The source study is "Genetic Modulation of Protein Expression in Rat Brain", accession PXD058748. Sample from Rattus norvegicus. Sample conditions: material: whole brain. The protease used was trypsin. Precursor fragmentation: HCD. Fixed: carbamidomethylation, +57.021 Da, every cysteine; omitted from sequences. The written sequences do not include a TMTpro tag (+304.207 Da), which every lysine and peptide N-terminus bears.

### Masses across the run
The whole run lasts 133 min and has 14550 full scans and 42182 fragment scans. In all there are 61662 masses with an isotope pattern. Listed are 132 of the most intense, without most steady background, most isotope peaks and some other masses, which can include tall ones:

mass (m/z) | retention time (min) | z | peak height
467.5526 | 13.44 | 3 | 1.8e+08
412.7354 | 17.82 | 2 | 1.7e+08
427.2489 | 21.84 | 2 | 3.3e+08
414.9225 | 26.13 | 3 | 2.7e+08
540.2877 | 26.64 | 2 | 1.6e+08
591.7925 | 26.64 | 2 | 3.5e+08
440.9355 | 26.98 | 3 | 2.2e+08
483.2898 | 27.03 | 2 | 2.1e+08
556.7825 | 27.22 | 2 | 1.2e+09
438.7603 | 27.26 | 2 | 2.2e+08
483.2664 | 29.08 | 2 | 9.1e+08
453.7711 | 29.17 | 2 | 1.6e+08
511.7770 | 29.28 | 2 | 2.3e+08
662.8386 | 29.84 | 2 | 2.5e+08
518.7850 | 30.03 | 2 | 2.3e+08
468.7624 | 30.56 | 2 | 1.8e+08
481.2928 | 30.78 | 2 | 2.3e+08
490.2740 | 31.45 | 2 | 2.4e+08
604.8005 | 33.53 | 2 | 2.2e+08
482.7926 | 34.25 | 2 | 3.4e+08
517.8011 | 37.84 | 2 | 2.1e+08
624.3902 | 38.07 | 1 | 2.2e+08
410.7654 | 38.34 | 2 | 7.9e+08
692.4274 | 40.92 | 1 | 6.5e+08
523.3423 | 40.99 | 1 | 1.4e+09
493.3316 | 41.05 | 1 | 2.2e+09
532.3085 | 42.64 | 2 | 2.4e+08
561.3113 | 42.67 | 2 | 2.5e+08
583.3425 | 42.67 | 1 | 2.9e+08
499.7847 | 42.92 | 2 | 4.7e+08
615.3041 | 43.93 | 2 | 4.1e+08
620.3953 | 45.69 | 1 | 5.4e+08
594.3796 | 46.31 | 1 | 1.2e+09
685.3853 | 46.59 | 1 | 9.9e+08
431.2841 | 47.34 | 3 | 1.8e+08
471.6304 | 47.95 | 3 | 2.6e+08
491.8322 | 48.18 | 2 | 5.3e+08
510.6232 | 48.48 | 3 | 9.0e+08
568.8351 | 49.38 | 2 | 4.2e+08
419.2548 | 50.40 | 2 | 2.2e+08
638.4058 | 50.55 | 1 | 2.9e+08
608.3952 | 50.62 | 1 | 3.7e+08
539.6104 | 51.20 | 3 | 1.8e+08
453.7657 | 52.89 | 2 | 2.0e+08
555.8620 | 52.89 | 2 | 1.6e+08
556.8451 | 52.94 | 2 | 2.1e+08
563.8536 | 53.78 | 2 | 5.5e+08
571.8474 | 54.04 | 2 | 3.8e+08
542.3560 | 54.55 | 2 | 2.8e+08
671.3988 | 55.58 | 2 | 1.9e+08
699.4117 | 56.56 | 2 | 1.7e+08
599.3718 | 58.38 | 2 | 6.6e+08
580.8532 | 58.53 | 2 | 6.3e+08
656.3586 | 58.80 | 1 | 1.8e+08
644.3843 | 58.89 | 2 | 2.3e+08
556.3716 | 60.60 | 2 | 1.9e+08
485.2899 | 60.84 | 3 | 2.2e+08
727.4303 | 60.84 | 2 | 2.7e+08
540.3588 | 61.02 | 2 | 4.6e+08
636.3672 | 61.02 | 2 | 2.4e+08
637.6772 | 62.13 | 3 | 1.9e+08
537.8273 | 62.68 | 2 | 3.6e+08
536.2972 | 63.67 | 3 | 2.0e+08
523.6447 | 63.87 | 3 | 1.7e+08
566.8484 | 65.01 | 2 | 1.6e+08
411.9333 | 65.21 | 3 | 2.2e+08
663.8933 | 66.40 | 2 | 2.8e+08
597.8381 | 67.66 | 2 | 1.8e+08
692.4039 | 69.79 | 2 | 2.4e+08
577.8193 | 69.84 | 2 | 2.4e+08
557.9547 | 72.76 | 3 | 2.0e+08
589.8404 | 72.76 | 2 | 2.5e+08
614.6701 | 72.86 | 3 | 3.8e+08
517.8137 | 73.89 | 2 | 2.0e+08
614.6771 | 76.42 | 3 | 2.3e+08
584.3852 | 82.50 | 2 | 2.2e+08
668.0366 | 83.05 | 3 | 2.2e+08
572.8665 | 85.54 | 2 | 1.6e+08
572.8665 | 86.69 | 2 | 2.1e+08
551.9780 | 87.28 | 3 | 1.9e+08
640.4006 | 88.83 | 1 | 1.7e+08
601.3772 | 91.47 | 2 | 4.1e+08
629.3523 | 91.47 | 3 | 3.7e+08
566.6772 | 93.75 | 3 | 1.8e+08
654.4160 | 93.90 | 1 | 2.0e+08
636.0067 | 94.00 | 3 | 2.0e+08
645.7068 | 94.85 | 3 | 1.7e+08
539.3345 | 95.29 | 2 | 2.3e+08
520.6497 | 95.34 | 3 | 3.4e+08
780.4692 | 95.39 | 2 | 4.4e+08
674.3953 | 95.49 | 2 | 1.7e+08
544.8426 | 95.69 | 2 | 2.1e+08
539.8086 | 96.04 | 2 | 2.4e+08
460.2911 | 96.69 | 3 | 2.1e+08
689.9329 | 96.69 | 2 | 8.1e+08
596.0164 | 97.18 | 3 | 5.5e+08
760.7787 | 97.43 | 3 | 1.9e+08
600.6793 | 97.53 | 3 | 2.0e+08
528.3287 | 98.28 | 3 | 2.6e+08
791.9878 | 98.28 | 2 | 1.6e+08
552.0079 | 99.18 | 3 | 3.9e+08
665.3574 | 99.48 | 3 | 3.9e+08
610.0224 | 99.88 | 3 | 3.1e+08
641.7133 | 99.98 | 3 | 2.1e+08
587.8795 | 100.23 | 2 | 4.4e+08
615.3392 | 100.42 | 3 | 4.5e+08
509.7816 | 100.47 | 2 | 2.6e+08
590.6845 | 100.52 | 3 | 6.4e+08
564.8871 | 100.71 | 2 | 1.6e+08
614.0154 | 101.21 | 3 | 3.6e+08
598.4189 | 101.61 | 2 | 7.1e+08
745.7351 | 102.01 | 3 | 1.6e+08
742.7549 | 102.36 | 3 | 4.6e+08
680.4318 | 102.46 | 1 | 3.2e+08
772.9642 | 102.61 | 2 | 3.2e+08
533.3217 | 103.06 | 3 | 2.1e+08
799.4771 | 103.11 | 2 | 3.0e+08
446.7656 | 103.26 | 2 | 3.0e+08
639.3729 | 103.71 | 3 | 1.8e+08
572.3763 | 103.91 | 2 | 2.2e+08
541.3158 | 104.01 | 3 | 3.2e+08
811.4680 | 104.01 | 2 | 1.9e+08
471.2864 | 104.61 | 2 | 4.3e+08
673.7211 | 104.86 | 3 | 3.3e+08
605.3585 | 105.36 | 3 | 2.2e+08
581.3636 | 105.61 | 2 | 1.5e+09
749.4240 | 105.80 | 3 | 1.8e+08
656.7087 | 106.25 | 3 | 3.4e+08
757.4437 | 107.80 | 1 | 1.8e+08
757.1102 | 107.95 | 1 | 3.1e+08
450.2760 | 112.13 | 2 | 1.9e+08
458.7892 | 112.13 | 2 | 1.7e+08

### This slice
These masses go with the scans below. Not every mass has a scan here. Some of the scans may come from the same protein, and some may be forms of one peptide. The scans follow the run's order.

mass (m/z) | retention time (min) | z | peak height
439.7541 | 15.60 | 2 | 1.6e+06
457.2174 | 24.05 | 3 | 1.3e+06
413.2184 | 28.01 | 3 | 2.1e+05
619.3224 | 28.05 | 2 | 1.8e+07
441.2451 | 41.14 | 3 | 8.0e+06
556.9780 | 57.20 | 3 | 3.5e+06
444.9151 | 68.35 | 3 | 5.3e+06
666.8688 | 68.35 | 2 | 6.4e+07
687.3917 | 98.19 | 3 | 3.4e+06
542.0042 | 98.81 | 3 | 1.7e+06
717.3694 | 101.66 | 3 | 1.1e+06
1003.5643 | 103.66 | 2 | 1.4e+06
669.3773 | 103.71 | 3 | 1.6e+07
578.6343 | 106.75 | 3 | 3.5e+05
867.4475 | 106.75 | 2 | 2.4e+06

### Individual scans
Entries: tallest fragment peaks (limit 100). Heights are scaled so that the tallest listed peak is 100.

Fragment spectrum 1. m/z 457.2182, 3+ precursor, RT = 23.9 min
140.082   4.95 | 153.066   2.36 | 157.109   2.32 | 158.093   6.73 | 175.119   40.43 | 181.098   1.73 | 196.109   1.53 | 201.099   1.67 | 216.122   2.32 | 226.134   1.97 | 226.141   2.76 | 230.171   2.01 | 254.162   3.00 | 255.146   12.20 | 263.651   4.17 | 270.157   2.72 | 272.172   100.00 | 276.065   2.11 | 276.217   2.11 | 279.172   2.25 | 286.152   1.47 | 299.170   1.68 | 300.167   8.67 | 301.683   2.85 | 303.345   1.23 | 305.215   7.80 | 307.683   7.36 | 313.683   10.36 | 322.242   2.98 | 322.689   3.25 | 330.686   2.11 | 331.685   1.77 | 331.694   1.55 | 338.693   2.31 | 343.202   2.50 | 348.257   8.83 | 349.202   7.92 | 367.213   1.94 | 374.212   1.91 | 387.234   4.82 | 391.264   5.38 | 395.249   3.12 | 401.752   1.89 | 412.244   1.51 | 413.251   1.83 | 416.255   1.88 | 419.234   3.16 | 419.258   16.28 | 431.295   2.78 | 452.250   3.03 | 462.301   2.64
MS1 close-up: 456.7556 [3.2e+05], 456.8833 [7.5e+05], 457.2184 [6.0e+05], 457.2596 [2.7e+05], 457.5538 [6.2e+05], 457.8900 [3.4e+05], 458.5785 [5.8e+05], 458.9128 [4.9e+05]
Ions assigned:
y1-H2O 157.109
y1-NH3 158.093
y1 175.119
y2-H2O 254.162
y2-NH3 255.146
y2 272.172
internal-CD 276.065
intact tag 305.215
a1 391.264
b1 419.258
First choice: NMMAACDPR
Certainty: 80%
Protein: Tubulin beta-2A chain (Tubb2a, P85108) (or a close relative), if the peptide is right

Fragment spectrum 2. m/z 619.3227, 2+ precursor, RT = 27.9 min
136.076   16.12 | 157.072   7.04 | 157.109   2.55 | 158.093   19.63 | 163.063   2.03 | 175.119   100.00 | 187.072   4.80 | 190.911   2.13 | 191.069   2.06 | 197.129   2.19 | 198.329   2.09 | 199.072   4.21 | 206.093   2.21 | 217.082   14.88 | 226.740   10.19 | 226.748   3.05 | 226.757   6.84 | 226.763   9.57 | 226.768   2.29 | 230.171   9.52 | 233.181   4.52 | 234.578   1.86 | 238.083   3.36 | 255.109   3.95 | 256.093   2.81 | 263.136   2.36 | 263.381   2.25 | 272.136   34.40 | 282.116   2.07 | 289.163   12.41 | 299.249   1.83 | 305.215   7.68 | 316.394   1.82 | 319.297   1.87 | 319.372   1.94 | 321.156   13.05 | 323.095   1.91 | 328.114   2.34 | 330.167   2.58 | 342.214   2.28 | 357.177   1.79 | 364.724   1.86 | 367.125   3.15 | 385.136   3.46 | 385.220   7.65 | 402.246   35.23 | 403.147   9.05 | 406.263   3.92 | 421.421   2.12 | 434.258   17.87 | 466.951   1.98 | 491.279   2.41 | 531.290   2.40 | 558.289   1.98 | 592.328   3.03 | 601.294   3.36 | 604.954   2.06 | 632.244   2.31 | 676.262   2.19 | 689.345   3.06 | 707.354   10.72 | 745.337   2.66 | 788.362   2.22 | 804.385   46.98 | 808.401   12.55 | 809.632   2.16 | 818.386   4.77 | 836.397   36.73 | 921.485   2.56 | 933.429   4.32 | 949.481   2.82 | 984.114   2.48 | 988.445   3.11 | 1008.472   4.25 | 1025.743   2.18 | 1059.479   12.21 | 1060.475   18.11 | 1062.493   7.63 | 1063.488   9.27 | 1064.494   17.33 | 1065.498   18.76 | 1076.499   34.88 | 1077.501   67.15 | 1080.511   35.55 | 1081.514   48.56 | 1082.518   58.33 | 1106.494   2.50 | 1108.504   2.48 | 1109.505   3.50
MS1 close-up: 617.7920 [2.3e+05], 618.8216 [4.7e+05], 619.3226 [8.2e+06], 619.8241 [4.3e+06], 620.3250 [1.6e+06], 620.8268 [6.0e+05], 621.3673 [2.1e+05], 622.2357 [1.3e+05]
Ions assigned:
y1-H2O 157.109
y1-NH3 158.093
y1 175.119
y2-NH3 272.136
y2 289.163
intact tag 305.215
internal-SEI 330.167
internal-EIN 357.177
y3-NH3 385.220
y3 402.246
internal-GESE 403.147
a1 406.263
b1 434.258
b2 491.279
y4 531.290
a3 592.328
y5-NH3 601.294
b4-H2O 689.345
b4 707.354
y7 804.385
a5 808.401
b5-H2O 818.386
b5 836.397
a6 921.485
b6 949.481
First choice: EGESEINR
Certainty: 98%
Protein: Cytoskeleton-associated protein 4 (Ckap4, D3ZH41)

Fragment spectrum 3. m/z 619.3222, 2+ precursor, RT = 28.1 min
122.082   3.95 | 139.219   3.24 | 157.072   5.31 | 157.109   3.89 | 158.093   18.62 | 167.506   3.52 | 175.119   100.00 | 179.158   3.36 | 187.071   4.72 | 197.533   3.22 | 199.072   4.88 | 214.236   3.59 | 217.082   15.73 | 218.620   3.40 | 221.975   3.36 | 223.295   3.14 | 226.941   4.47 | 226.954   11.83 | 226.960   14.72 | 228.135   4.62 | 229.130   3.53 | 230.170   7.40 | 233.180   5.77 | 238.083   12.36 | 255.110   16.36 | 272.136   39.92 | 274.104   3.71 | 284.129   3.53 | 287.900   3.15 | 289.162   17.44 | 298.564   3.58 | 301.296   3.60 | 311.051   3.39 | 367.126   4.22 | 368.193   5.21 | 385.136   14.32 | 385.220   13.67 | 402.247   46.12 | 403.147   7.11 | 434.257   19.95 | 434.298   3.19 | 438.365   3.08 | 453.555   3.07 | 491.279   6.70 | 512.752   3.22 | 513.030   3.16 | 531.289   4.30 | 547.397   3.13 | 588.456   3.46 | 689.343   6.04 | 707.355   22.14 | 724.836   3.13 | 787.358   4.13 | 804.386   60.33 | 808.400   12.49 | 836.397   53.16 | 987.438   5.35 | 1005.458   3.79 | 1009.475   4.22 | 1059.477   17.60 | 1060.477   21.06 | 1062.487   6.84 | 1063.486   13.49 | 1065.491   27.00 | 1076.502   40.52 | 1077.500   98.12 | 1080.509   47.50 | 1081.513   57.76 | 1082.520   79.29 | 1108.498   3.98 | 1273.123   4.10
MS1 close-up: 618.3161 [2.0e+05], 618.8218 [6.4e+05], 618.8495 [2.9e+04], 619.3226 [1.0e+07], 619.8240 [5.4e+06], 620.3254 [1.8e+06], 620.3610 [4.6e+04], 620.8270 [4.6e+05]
Same precursor as scan 2 and at about the same time. Shared peaks include scan 2's b2, b4, b5, y1, y2, y3, y4 and y7.
Ions assigned:
y1-H2O 157.109
y1-NH3 158.093
y1 175.119
y2-NH3 272.136
internal-GES 274.104
y2 289.162
y3-NH3 385.220
y3 402.247
internal-GESE 403.147
b1 434.257
b2 491.279
y4 531.289
b4-H2O 689.343
b4 707.355
y7-NH3 787.358
y7 804.386
a5 808.400
b5 836.397
First choice: EGESEINR
Certainty: 98%
Protein: Cytoskeleton-associated protein 4 (Ckap4, D3ZH41)

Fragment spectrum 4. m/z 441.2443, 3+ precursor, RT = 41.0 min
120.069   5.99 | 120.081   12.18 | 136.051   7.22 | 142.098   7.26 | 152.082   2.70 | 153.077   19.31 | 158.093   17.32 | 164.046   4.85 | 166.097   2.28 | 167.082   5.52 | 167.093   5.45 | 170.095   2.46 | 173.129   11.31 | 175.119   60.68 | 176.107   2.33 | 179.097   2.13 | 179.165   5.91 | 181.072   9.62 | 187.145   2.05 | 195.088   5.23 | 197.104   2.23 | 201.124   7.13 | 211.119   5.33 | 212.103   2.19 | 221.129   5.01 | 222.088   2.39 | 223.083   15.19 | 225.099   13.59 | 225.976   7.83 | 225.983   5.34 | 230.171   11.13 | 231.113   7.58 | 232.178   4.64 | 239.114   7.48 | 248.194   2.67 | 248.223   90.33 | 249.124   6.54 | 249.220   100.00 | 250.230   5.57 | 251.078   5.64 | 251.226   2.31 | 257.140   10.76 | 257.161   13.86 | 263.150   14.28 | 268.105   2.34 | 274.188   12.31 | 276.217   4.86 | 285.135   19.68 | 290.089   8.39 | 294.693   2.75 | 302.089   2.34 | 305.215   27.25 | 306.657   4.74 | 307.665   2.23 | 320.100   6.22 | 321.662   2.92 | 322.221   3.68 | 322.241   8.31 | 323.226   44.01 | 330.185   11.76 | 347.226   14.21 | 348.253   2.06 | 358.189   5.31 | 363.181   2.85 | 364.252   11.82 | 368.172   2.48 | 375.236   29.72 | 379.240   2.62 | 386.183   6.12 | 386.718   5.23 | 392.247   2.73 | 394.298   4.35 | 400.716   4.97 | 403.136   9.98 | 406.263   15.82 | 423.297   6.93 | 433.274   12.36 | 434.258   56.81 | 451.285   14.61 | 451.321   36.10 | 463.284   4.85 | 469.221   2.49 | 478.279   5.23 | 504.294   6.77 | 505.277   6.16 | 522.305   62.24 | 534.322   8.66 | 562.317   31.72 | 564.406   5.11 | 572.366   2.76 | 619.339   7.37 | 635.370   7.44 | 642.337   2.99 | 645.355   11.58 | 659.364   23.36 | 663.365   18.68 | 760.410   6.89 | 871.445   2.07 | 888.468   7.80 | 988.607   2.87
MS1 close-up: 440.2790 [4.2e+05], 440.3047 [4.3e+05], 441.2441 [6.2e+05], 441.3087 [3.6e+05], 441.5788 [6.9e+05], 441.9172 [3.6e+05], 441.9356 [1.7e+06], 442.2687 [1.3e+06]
Ions assigned:
imm F 120.081
y1-NH3 158.093
y1 175.119
y2-NH3 257.161
y2 274.188
intact tag 305.215
y5++ 330.185
internal-THF-H2O 368.172
y3 375.236
internal-THF 386.183
b4++ 400.716
a1 406.263
b1 434.258
y4-H2O 504.294
y4-NH3 505.277
y4 522.305
a2 534.322
b2 562.317
a3 635.370
y5-NH3 642.337
b3-H2O 645.355
y5 659.364
b3 663.365
y6 760.410
y7-NH3 871.445
y7 888.468
First choice: EQTHFTVR
Certainty: 99%
Protein: Large ribosomal subunit protein bL12m (Mrpl12, D3ZXF9)

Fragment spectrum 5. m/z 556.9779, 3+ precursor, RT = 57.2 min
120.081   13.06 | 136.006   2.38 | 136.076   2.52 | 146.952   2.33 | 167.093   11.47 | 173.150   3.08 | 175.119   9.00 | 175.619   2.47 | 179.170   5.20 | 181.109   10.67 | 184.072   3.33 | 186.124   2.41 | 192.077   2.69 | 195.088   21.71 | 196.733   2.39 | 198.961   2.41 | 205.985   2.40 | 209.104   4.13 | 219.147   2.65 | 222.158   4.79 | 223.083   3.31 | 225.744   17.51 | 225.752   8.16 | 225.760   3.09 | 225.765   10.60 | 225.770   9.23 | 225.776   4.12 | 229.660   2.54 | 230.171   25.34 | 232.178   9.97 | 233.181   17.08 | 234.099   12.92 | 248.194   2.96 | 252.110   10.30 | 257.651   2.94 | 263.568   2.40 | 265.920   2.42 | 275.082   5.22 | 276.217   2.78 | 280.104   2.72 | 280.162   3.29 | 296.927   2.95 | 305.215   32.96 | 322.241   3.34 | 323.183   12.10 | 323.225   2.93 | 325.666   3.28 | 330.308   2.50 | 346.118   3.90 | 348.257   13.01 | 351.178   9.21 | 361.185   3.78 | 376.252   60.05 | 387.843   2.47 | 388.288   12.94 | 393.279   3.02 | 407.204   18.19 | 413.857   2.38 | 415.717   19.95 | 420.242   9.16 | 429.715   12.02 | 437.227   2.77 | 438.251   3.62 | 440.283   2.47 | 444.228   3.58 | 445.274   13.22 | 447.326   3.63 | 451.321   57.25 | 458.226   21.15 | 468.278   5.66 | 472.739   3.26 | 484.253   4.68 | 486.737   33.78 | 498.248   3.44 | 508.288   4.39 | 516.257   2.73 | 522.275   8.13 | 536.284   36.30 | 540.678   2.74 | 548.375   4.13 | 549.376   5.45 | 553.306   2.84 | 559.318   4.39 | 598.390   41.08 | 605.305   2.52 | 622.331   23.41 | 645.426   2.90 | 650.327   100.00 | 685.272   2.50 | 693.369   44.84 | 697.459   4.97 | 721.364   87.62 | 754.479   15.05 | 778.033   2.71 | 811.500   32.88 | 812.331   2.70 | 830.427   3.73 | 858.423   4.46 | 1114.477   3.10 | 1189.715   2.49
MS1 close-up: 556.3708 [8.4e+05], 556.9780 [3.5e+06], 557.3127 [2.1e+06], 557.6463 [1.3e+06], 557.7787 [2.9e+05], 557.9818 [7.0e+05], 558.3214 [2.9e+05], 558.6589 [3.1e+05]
Ions assigned:
imm F 120.081
internal-HG-CO 167.093
internal-AH-CO 181.109
internal-HG 195.088
internal-AH 209.104
internal-HGG 252.110
internal-CN 275.082
intact tag 305.215
internal-CNA 346.118
a1 348.257
internal-HGGV 351.178
internal-GGVF 361.185
b1 376.252
b5++ 429.715
y1 451.321
b6++ 458.226
b7++ 486.737
a2 508.288
b2 536.284
y2 598.390
a3 622.331
b3 650.327
a4 693.369
y3 697.459
b4 721.364
y4 754.479
y5 811.500
a5 830.427
b5 858.423
First choice: ACNAHGGVFK
Certainty: 99%
Protein: HECT domain E3 ubiquitin protein ligase 4 (Hectd4, A0A8I5ZZM0)

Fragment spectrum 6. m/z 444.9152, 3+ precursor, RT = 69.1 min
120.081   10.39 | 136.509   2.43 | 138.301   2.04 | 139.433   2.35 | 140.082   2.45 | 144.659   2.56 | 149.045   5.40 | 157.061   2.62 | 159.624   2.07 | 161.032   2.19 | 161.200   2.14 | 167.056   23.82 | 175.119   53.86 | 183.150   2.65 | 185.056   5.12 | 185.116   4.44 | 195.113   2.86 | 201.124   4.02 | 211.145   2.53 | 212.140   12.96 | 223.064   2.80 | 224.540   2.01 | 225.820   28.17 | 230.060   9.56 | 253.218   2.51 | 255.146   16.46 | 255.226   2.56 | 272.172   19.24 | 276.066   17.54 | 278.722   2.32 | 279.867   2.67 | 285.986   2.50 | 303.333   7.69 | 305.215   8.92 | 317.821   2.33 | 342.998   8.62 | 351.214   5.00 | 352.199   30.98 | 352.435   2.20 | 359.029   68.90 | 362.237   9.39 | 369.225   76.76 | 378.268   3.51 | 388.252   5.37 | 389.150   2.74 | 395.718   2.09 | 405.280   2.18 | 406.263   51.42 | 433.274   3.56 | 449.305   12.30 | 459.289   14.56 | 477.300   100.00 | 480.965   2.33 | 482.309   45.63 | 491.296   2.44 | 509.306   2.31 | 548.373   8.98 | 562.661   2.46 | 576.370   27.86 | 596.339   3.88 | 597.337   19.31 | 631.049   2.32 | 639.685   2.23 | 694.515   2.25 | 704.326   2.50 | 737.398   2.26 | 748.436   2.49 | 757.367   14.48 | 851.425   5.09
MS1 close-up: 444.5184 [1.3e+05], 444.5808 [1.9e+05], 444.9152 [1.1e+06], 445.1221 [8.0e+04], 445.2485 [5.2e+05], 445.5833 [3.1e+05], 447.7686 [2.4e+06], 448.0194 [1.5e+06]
Ions assigned:
y1 175.119
internal-IP-CO 183.150
y3++ 185.116
internal-PP 195.113
internal-IP 211.145
y2-NH3 255.146
y2 272.172
internal-CD 276.066
intact tag 305.215
y3-H2O 351.214
y3-NH3 352.199
y3 369.225
a1 378.268
internal-CDI 389.150
b1 406.263
a2 449.305
b2-H2O 459.289
b2 477.300
y4 482.309
a3 548.373
b3 576.370
y5 597.337
y6 757.367
b5 851.425
First choice: TAVCDIPPR
Certainty: 99%
Protein: Tubulin beta-2A chain (Tubb2a, P85108) (or a close relative)

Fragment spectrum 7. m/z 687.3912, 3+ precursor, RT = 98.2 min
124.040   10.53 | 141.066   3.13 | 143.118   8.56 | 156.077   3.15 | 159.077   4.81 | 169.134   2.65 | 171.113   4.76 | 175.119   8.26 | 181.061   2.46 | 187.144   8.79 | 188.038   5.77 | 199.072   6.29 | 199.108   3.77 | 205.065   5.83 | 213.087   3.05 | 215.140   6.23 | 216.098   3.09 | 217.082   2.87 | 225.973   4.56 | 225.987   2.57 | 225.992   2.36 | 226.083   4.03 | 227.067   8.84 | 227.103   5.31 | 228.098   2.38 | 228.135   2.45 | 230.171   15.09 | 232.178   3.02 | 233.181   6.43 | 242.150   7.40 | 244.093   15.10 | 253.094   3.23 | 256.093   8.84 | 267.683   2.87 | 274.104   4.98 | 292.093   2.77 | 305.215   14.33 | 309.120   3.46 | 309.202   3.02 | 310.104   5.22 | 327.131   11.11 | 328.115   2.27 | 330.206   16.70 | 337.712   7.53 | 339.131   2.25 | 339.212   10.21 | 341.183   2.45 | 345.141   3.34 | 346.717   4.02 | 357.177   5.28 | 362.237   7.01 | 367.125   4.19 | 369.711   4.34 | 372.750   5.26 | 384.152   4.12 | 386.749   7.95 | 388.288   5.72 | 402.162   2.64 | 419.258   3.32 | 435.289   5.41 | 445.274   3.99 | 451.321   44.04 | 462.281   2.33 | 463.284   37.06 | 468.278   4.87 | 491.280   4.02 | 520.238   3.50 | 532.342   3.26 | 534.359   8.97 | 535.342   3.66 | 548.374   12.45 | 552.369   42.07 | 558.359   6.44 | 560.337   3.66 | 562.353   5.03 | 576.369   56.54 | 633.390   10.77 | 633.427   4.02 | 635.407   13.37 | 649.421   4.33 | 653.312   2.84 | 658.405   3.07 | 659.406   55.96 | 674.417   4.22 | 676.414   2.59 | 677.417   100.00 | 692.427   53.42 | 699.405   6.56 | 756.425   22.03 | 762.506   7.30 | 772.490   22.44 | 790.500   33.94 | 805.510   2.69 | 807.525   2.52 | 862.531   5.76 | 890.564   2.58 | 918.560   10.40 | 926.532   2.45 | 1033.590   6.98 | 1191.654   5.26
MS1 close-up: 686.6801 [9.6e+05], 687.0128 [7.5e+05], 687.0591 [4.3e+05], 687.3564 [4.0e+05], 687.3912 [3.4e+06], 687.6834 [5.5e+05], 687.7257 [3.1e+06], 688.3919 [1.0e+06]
Ions assigned:
internal-TG-H2O 141.066
internal-GI-CO 143.118
internal-TG 159.077
internal-GI 171.113
internal-TI-CO 187.144
internal-DT-H2O 199.072
internal-GM(ox) 205.065
internal-TI 215.140
internal-QD-CO 216.098
internal-DT 217.082
internal-GIG 228.135
internal-IQ 242.150
internal-QD 244.093
internal-DTG-H2O 256.093
y2-H2O++ 267.683
internal-DTG 274.104
intact tag 305.215
internal-QDT-H2O 327.131
internal-QDT 345.141
internal-IQD 357.177
b1 362.237
y4-H2O++ 369.711
internal-QDTG 402.162
a2 435.289
b2-H2O 445.274
y1 451.321
b2 463.284
y2-H2O 534.359
y2-NH3 535.342
a3 548.374
y2 552.369
b3-H2O 558.359
b3 576.369
y3-CH4SO 635.407
a4 649.421
b4-H2O 659.406
b4 677.417
y4-CH4SO 692.427
y3 699.405
y4 756.425
a5 762.506
b5-H2O 772.490
b5 790.500
y5-CH4SO 805.510
y6-CH4SO 862.531
a6 890.564
b6 918.560
y6 926.532
b7 1033.590
b9 1191.654
First choice: GTITIQDTGIGM(ox)TK
Certainty: 99%
Protein: Heat shock protein 75 kDa, mitochondrial (Trap1, Q5XHZ0)

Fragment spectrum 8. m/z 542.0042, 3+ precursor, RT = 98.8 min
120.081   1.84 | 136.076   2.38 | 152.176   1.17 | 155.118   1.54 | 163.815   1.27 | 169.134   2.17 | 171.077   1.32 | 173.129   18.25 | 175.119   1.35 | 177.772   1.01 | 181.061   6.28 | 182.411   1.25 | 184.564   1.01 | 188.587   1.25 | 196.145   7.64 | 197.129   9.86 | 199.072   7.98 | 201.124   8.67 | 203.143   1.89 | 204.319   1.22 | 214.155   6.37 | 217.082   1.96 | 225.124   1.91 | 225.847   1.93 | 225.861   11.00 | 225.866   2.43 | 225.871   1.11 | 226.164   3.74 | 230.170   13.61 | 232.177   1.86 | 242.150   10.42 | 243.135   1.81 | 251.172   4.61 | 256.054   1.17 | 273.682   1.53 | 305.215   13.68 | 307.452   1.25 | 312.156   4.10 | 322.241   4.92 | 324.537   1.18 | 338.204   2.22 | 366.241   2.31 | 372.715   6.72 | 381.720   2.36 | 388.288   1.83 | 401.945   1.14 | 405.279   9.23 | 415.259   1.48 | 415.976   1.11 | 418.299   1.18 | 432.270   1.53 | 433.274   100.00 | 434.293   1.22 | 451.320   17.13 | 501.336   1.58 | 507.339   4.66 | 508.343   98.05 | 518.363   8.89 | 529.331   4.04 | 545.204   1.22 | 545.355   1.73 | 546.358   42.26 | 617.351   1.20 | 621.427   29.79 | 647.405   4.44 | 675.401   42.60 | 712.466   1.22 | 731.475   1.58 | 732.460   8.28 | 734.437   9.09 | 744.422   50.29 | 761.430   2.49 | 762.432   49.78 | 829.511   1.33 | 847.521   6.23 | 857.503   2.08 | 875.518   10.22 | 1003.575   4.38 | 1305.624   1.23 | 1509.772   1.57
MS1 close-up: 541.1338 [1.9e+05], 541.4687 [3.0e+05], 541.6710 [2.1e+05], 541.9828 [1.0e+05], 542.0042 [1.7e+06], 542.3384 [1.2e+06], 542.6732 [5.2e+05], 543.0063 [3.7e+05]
Ions assigned:
internal-SL-CO 173.129
internal-ES-H2O 199.072
internal-SL 201.124
internal-LQ-CO 214.155
internal-ES 217.082
internal-IE-H2O 225.124
y1++ 226.164
internal-LQ 242.150
internal-IE 243.135
intact tag 305.215
a1 405.279
b1 433.274
y1-NH3 434.293
y1 451.320
y2 508.343
a2 518.363
b2-NH3 529.331
b2 546.358
y3 621.427
a3 647.405
b3 675.401
y4-H2O 731.475
y4-NH3 732.460
a4 734.437
b4-H2O 744.422
b4 762.432
a5 847.521
b5-H2O 857.503
b5 875.518
b6 1003.575
First choice: QIESLQLGK
Certainty: 99%
Protein: RAS guanyl-releasing protein 1 (Rasgrp1, Q9R1K8)

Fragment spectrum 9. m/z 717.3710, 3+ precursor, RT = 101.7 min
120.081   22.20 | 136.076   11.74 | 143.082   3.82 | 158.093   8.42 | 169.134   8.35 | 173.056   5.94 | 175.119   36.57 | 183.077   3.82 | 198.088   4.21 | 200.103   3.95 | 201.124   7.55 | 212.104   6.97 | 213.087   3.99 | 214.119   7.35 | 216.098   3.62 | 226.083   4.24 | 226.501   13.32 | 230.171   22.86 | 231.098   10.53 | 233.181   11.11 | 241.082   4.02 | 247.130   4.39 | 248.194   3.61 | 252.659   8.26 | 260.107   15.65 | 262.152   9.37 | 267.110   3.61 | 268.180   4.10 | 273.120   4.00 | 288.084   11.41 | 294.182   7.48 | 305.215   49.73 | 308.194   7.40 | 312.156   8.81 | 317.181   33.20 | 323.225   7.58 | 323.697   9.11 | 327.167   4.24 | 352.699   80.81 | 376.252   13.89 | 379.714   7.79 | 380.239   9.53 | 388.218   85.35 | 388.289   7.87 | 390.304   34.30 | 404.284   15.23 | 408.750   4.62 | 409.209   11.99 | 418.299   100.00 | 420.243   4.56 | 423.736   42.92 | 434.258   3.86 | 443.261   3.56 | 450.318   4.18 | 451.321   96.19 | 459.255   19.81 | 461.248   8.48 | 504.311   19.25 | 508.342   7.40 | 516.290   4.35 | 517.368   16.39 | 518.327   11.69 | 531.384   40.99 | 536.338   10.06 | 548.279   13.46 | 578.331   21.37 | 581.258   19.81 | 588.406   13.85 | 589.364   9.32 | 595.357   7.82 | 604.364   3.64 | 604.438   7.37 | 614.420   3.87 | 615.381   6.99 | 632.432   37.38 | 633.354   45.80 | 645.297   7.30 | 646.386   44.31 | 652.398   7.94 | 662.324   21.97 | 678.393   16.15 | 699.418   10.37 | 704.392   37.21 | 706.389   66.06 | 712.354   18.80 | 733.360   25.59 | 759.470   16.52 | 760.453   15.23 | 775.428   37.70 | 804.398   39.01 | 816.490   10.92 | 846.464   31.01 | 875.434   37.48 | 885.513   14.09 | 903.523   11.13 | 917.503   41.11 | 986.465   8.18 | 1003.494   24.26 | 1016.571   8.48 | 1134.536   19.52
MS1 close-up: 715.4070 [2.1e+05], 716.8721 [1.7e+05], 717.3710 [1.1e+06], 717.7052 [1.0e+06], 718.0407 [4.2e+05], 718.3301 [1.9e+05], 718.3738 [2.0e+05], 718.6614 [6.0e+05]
Ions assigned:
y1-NH3 158.093
y1 175.119
internal-AAA 214.119
y2 262.152
internal-ANS 273.120
intact tag 305.215
b1 376.252
y4 461.248
b2 504.311
y5 548.279
b3 633.354
y6-NH3 645.297
y6 662.324
b4 704.392
y7 733.360
b5 775.428
y8 804.398
b6 846.464
y9 875.434
b7 917.503
y10-NH3 986.465
y10 1003.494
b8 1016.571
y11 1134.536
First choice: AQEAAAAVMQAAANSAQSR
Certainty: 99%
Protein: AT-rich interaction domain 1B (Arid1b, A0ABK0M6J6)

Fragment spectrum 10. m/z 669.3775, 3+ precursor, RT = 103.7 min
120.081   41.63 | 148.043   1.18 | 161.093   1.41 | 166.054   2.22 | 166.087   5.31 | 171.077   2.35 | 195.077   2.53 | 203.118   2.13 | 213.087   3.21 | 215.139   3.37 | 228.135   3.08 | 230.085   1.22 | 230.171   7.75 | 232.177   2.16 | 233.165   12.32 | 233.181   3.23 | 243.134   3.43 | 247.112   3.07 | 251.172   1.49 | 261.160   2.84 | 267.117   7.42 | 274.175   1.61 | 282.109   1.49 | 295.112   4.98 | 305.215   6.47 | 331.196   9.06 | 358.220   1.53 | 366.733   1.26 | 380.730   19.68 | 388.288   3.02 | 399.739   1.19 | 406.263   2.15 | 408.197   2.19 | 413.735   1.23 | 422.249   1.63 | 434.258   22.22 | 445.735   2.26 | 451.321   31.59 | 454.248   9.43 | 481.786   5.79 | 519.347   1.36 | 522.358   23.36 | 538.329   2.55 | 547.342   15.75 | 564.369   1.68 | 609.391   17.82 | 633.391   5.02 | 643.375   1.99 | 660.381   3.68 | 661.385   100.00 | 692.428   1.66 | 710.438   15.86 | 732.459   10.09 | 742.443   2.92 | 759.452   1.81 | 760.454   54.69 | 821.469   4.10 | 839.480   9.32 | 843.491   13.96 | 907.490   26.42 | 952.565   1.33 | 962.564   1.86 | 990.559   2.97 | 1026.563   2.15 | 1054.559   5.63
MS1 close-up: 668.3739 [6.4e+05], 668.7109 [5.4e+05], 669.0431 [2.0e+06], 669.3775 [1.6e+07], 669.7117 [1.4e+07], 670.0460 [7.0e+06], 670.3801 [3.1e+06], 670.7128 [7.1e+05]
Ions assigned:
imm F 120.081
internal-IE-CO 215.139
internal-LN 228.135
internal-FI-CO 233.165
internal-IE 243.134
internal-VM(ox) 247.112
internal-FI 261.160
internal-M(ox)F-CO 267.117
internal-M(ox)F 295.112
intact tag 305.215
a1 406.263
internal-M(ox)FI 408.197
b1 434.258
y1 451.321
a2 519.347
y2 522.358
b2 547.342
y3 609.391
a3 633.391
b3-H2O 643.375
b3 661.385
y4-H2O 692.428
y4 710.438
a4 732.459
b4-H2O 742.443
b4 760.454
y5-H2O 821.469
y5 839.480
b5-CH4SO 843.491
b5 907.490
y6 952.565
b6-CH4SO 990.559
a6 1026.563
b6 1054.559
First choice: ELNVM(ox)FIETSAK
Certainty: 99%
Protein: Ras-related protein Rab-6A (Rab6a, Q9WVB1)

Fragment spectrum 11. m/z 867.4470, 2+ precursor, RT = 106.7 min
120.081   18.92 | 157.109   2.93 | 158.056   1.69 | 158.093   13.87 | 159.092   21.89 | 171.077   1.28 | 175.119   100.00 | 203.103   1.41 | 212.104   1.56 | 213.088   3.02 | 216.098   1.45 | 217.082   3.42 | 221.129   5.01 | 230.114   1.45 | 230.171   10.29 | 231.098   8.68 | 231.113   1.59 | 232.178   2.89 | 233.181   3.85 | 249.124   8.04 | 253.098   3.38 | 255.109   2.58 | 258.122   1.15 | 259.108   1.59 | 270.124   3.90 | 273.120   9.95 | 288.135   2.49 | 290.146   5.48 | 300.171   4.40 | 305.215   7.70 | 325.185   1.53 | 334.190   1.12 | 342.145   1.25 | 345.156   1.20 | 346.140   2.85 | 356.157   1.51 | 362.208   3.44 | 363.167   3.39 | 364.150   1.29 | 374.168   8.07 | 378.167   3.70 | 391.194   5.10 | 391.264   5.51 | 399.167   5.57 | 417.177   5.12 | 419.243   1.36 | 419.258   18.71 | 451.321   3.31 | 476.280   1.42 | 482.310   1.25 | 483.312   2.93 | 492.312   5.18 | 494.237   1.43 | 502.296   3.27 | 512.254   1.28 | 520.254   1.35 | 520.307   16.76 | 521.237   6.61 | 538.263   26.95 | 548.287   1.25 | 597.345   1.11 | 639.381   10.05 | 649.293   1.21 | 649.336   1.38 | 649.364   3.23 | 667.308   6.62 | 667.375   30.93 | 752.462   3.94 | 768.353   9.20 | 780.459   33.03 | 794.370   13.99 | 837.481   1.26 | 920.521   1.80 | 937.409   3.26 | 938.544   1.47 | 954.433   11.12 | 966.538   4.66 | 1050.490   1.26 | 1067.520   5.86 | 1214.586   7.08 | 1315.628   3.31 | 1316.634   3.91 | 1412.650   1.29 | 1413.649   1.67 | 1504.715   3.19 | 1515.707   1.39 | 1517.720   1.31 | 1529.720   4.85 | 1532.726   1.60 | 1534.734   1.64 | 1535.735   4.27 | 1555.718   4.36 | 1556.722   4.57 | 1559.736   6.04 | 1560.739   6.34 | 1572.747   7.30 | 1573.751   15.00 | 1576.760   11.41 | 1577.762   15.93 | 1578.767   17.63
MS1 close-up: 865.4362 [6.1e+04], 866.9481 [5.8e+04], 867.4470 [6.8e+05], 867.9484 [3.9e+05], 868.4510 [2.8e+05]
Ions assigned:
imm F 120.081
y1-H2O 157.109
y1-NH3 158.093
imm W 159.092
y1 175.119
internal-TE-CO 203.103
internal-TE-H2O 213.088
internal-TD 217.082
internal-TF-CO 221.129
internal-TE 231.098
internal-TF-H2O 231.113
internal-TF 249.124
internal-WT-H2O 270.124
y2-NH3 273.120
internal-WT 288.135
y2 290.146
internal-LW 300.171
intact tag 305.215
internal-FTD-H2O 346.140
internal-TFL 362.208
internal-FTD 364.150
y3-NH3 374.168
internal-TEF 378.167
y3 391.194
a1 391.264
internal-WTE-H2O 399.167
internal-WTE 417.177
b1 419.258
a2 492.312
b2-H2O 502.296
y4-H2O 520.254
b2 520.307
y4-NH3 521.237
y4 538.263
internal-TFLW 548.287
a3 639.381
y5-H2O 649.293
b3-H2O 649.364
y5 667.308
b3 667.375
a4 752.462
y6 768.353
b4 780.459
y7-NH3 937.409
a5 938.544
y7 954.433
b5 966.538
y8-NH3 1050.490
y8 1067.520
y9 1214.586
y10 1315.628
y10 isotope 1316.634
First choice: NTFLWTEFTDR
Certainty: 99%
Protein: Type 1 phosphatidylinositol 4,5-bisphosphate 4-phosphatase (Pip4p1, Q5PPM8)

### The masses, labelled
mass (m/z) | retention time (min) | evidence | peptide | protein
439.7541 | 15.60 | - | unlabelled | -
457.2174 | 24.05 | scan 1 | NMMAACDPR (uncertain) | Tubb2a (or a close relative), if the peptide is right
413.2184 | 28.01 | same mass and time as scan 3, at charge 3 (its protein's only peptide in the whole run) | EGESEINR | Ckap4 (rests on one peptide)
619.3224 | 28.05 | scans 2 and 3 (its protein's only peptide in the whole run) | EGESEINR | Ckap4 (rests on one peptide)
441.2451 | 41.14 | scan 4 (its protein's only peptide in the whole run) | EQTHFTVR | Mrpl12 (rests on one peptide)
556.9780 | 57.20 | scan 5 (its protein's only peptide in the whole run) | ACNAHGGVFK | Hectd4 (rests on one peptide)
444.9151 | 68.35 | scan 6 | TAVCDIPPR | Tubb2a (or a close relative)
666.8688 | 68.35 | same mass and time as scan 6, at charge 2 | TAVCDIPPR | Tubb2a (or a close relative)
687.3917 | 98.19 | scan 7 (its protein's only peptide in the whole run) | GTITIQDTGIGM(ox)TK | Trap1 (rests on one peptide)
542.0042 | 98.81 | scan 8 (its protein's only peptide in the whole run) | QIESLQLGK | Rasgrp1 (rests on one peptide)
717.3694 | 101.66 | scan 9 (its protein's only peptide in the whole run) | AQEAAAAVMQAAANSAQSR | Arid1b (rests on one peptide)
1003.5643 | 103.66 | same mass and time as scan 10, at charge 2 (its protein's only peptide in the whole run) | ELNVM(ox)FIETSAK | Rab6a (rests on one peptide)
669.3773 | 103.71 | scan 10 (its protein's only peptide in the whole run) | ELNVM(ox)FIETSAK | Rab6a (rests on one peptide)
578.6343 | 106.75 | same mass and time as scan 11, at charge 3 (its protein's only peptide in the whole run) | NTFLWTEFTDR | Pip4p1 (rests on one peptide)
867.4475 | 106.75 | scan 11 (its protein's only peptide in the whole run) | NTFLWTEFTDR | Pip4p1 (rests on one peptide)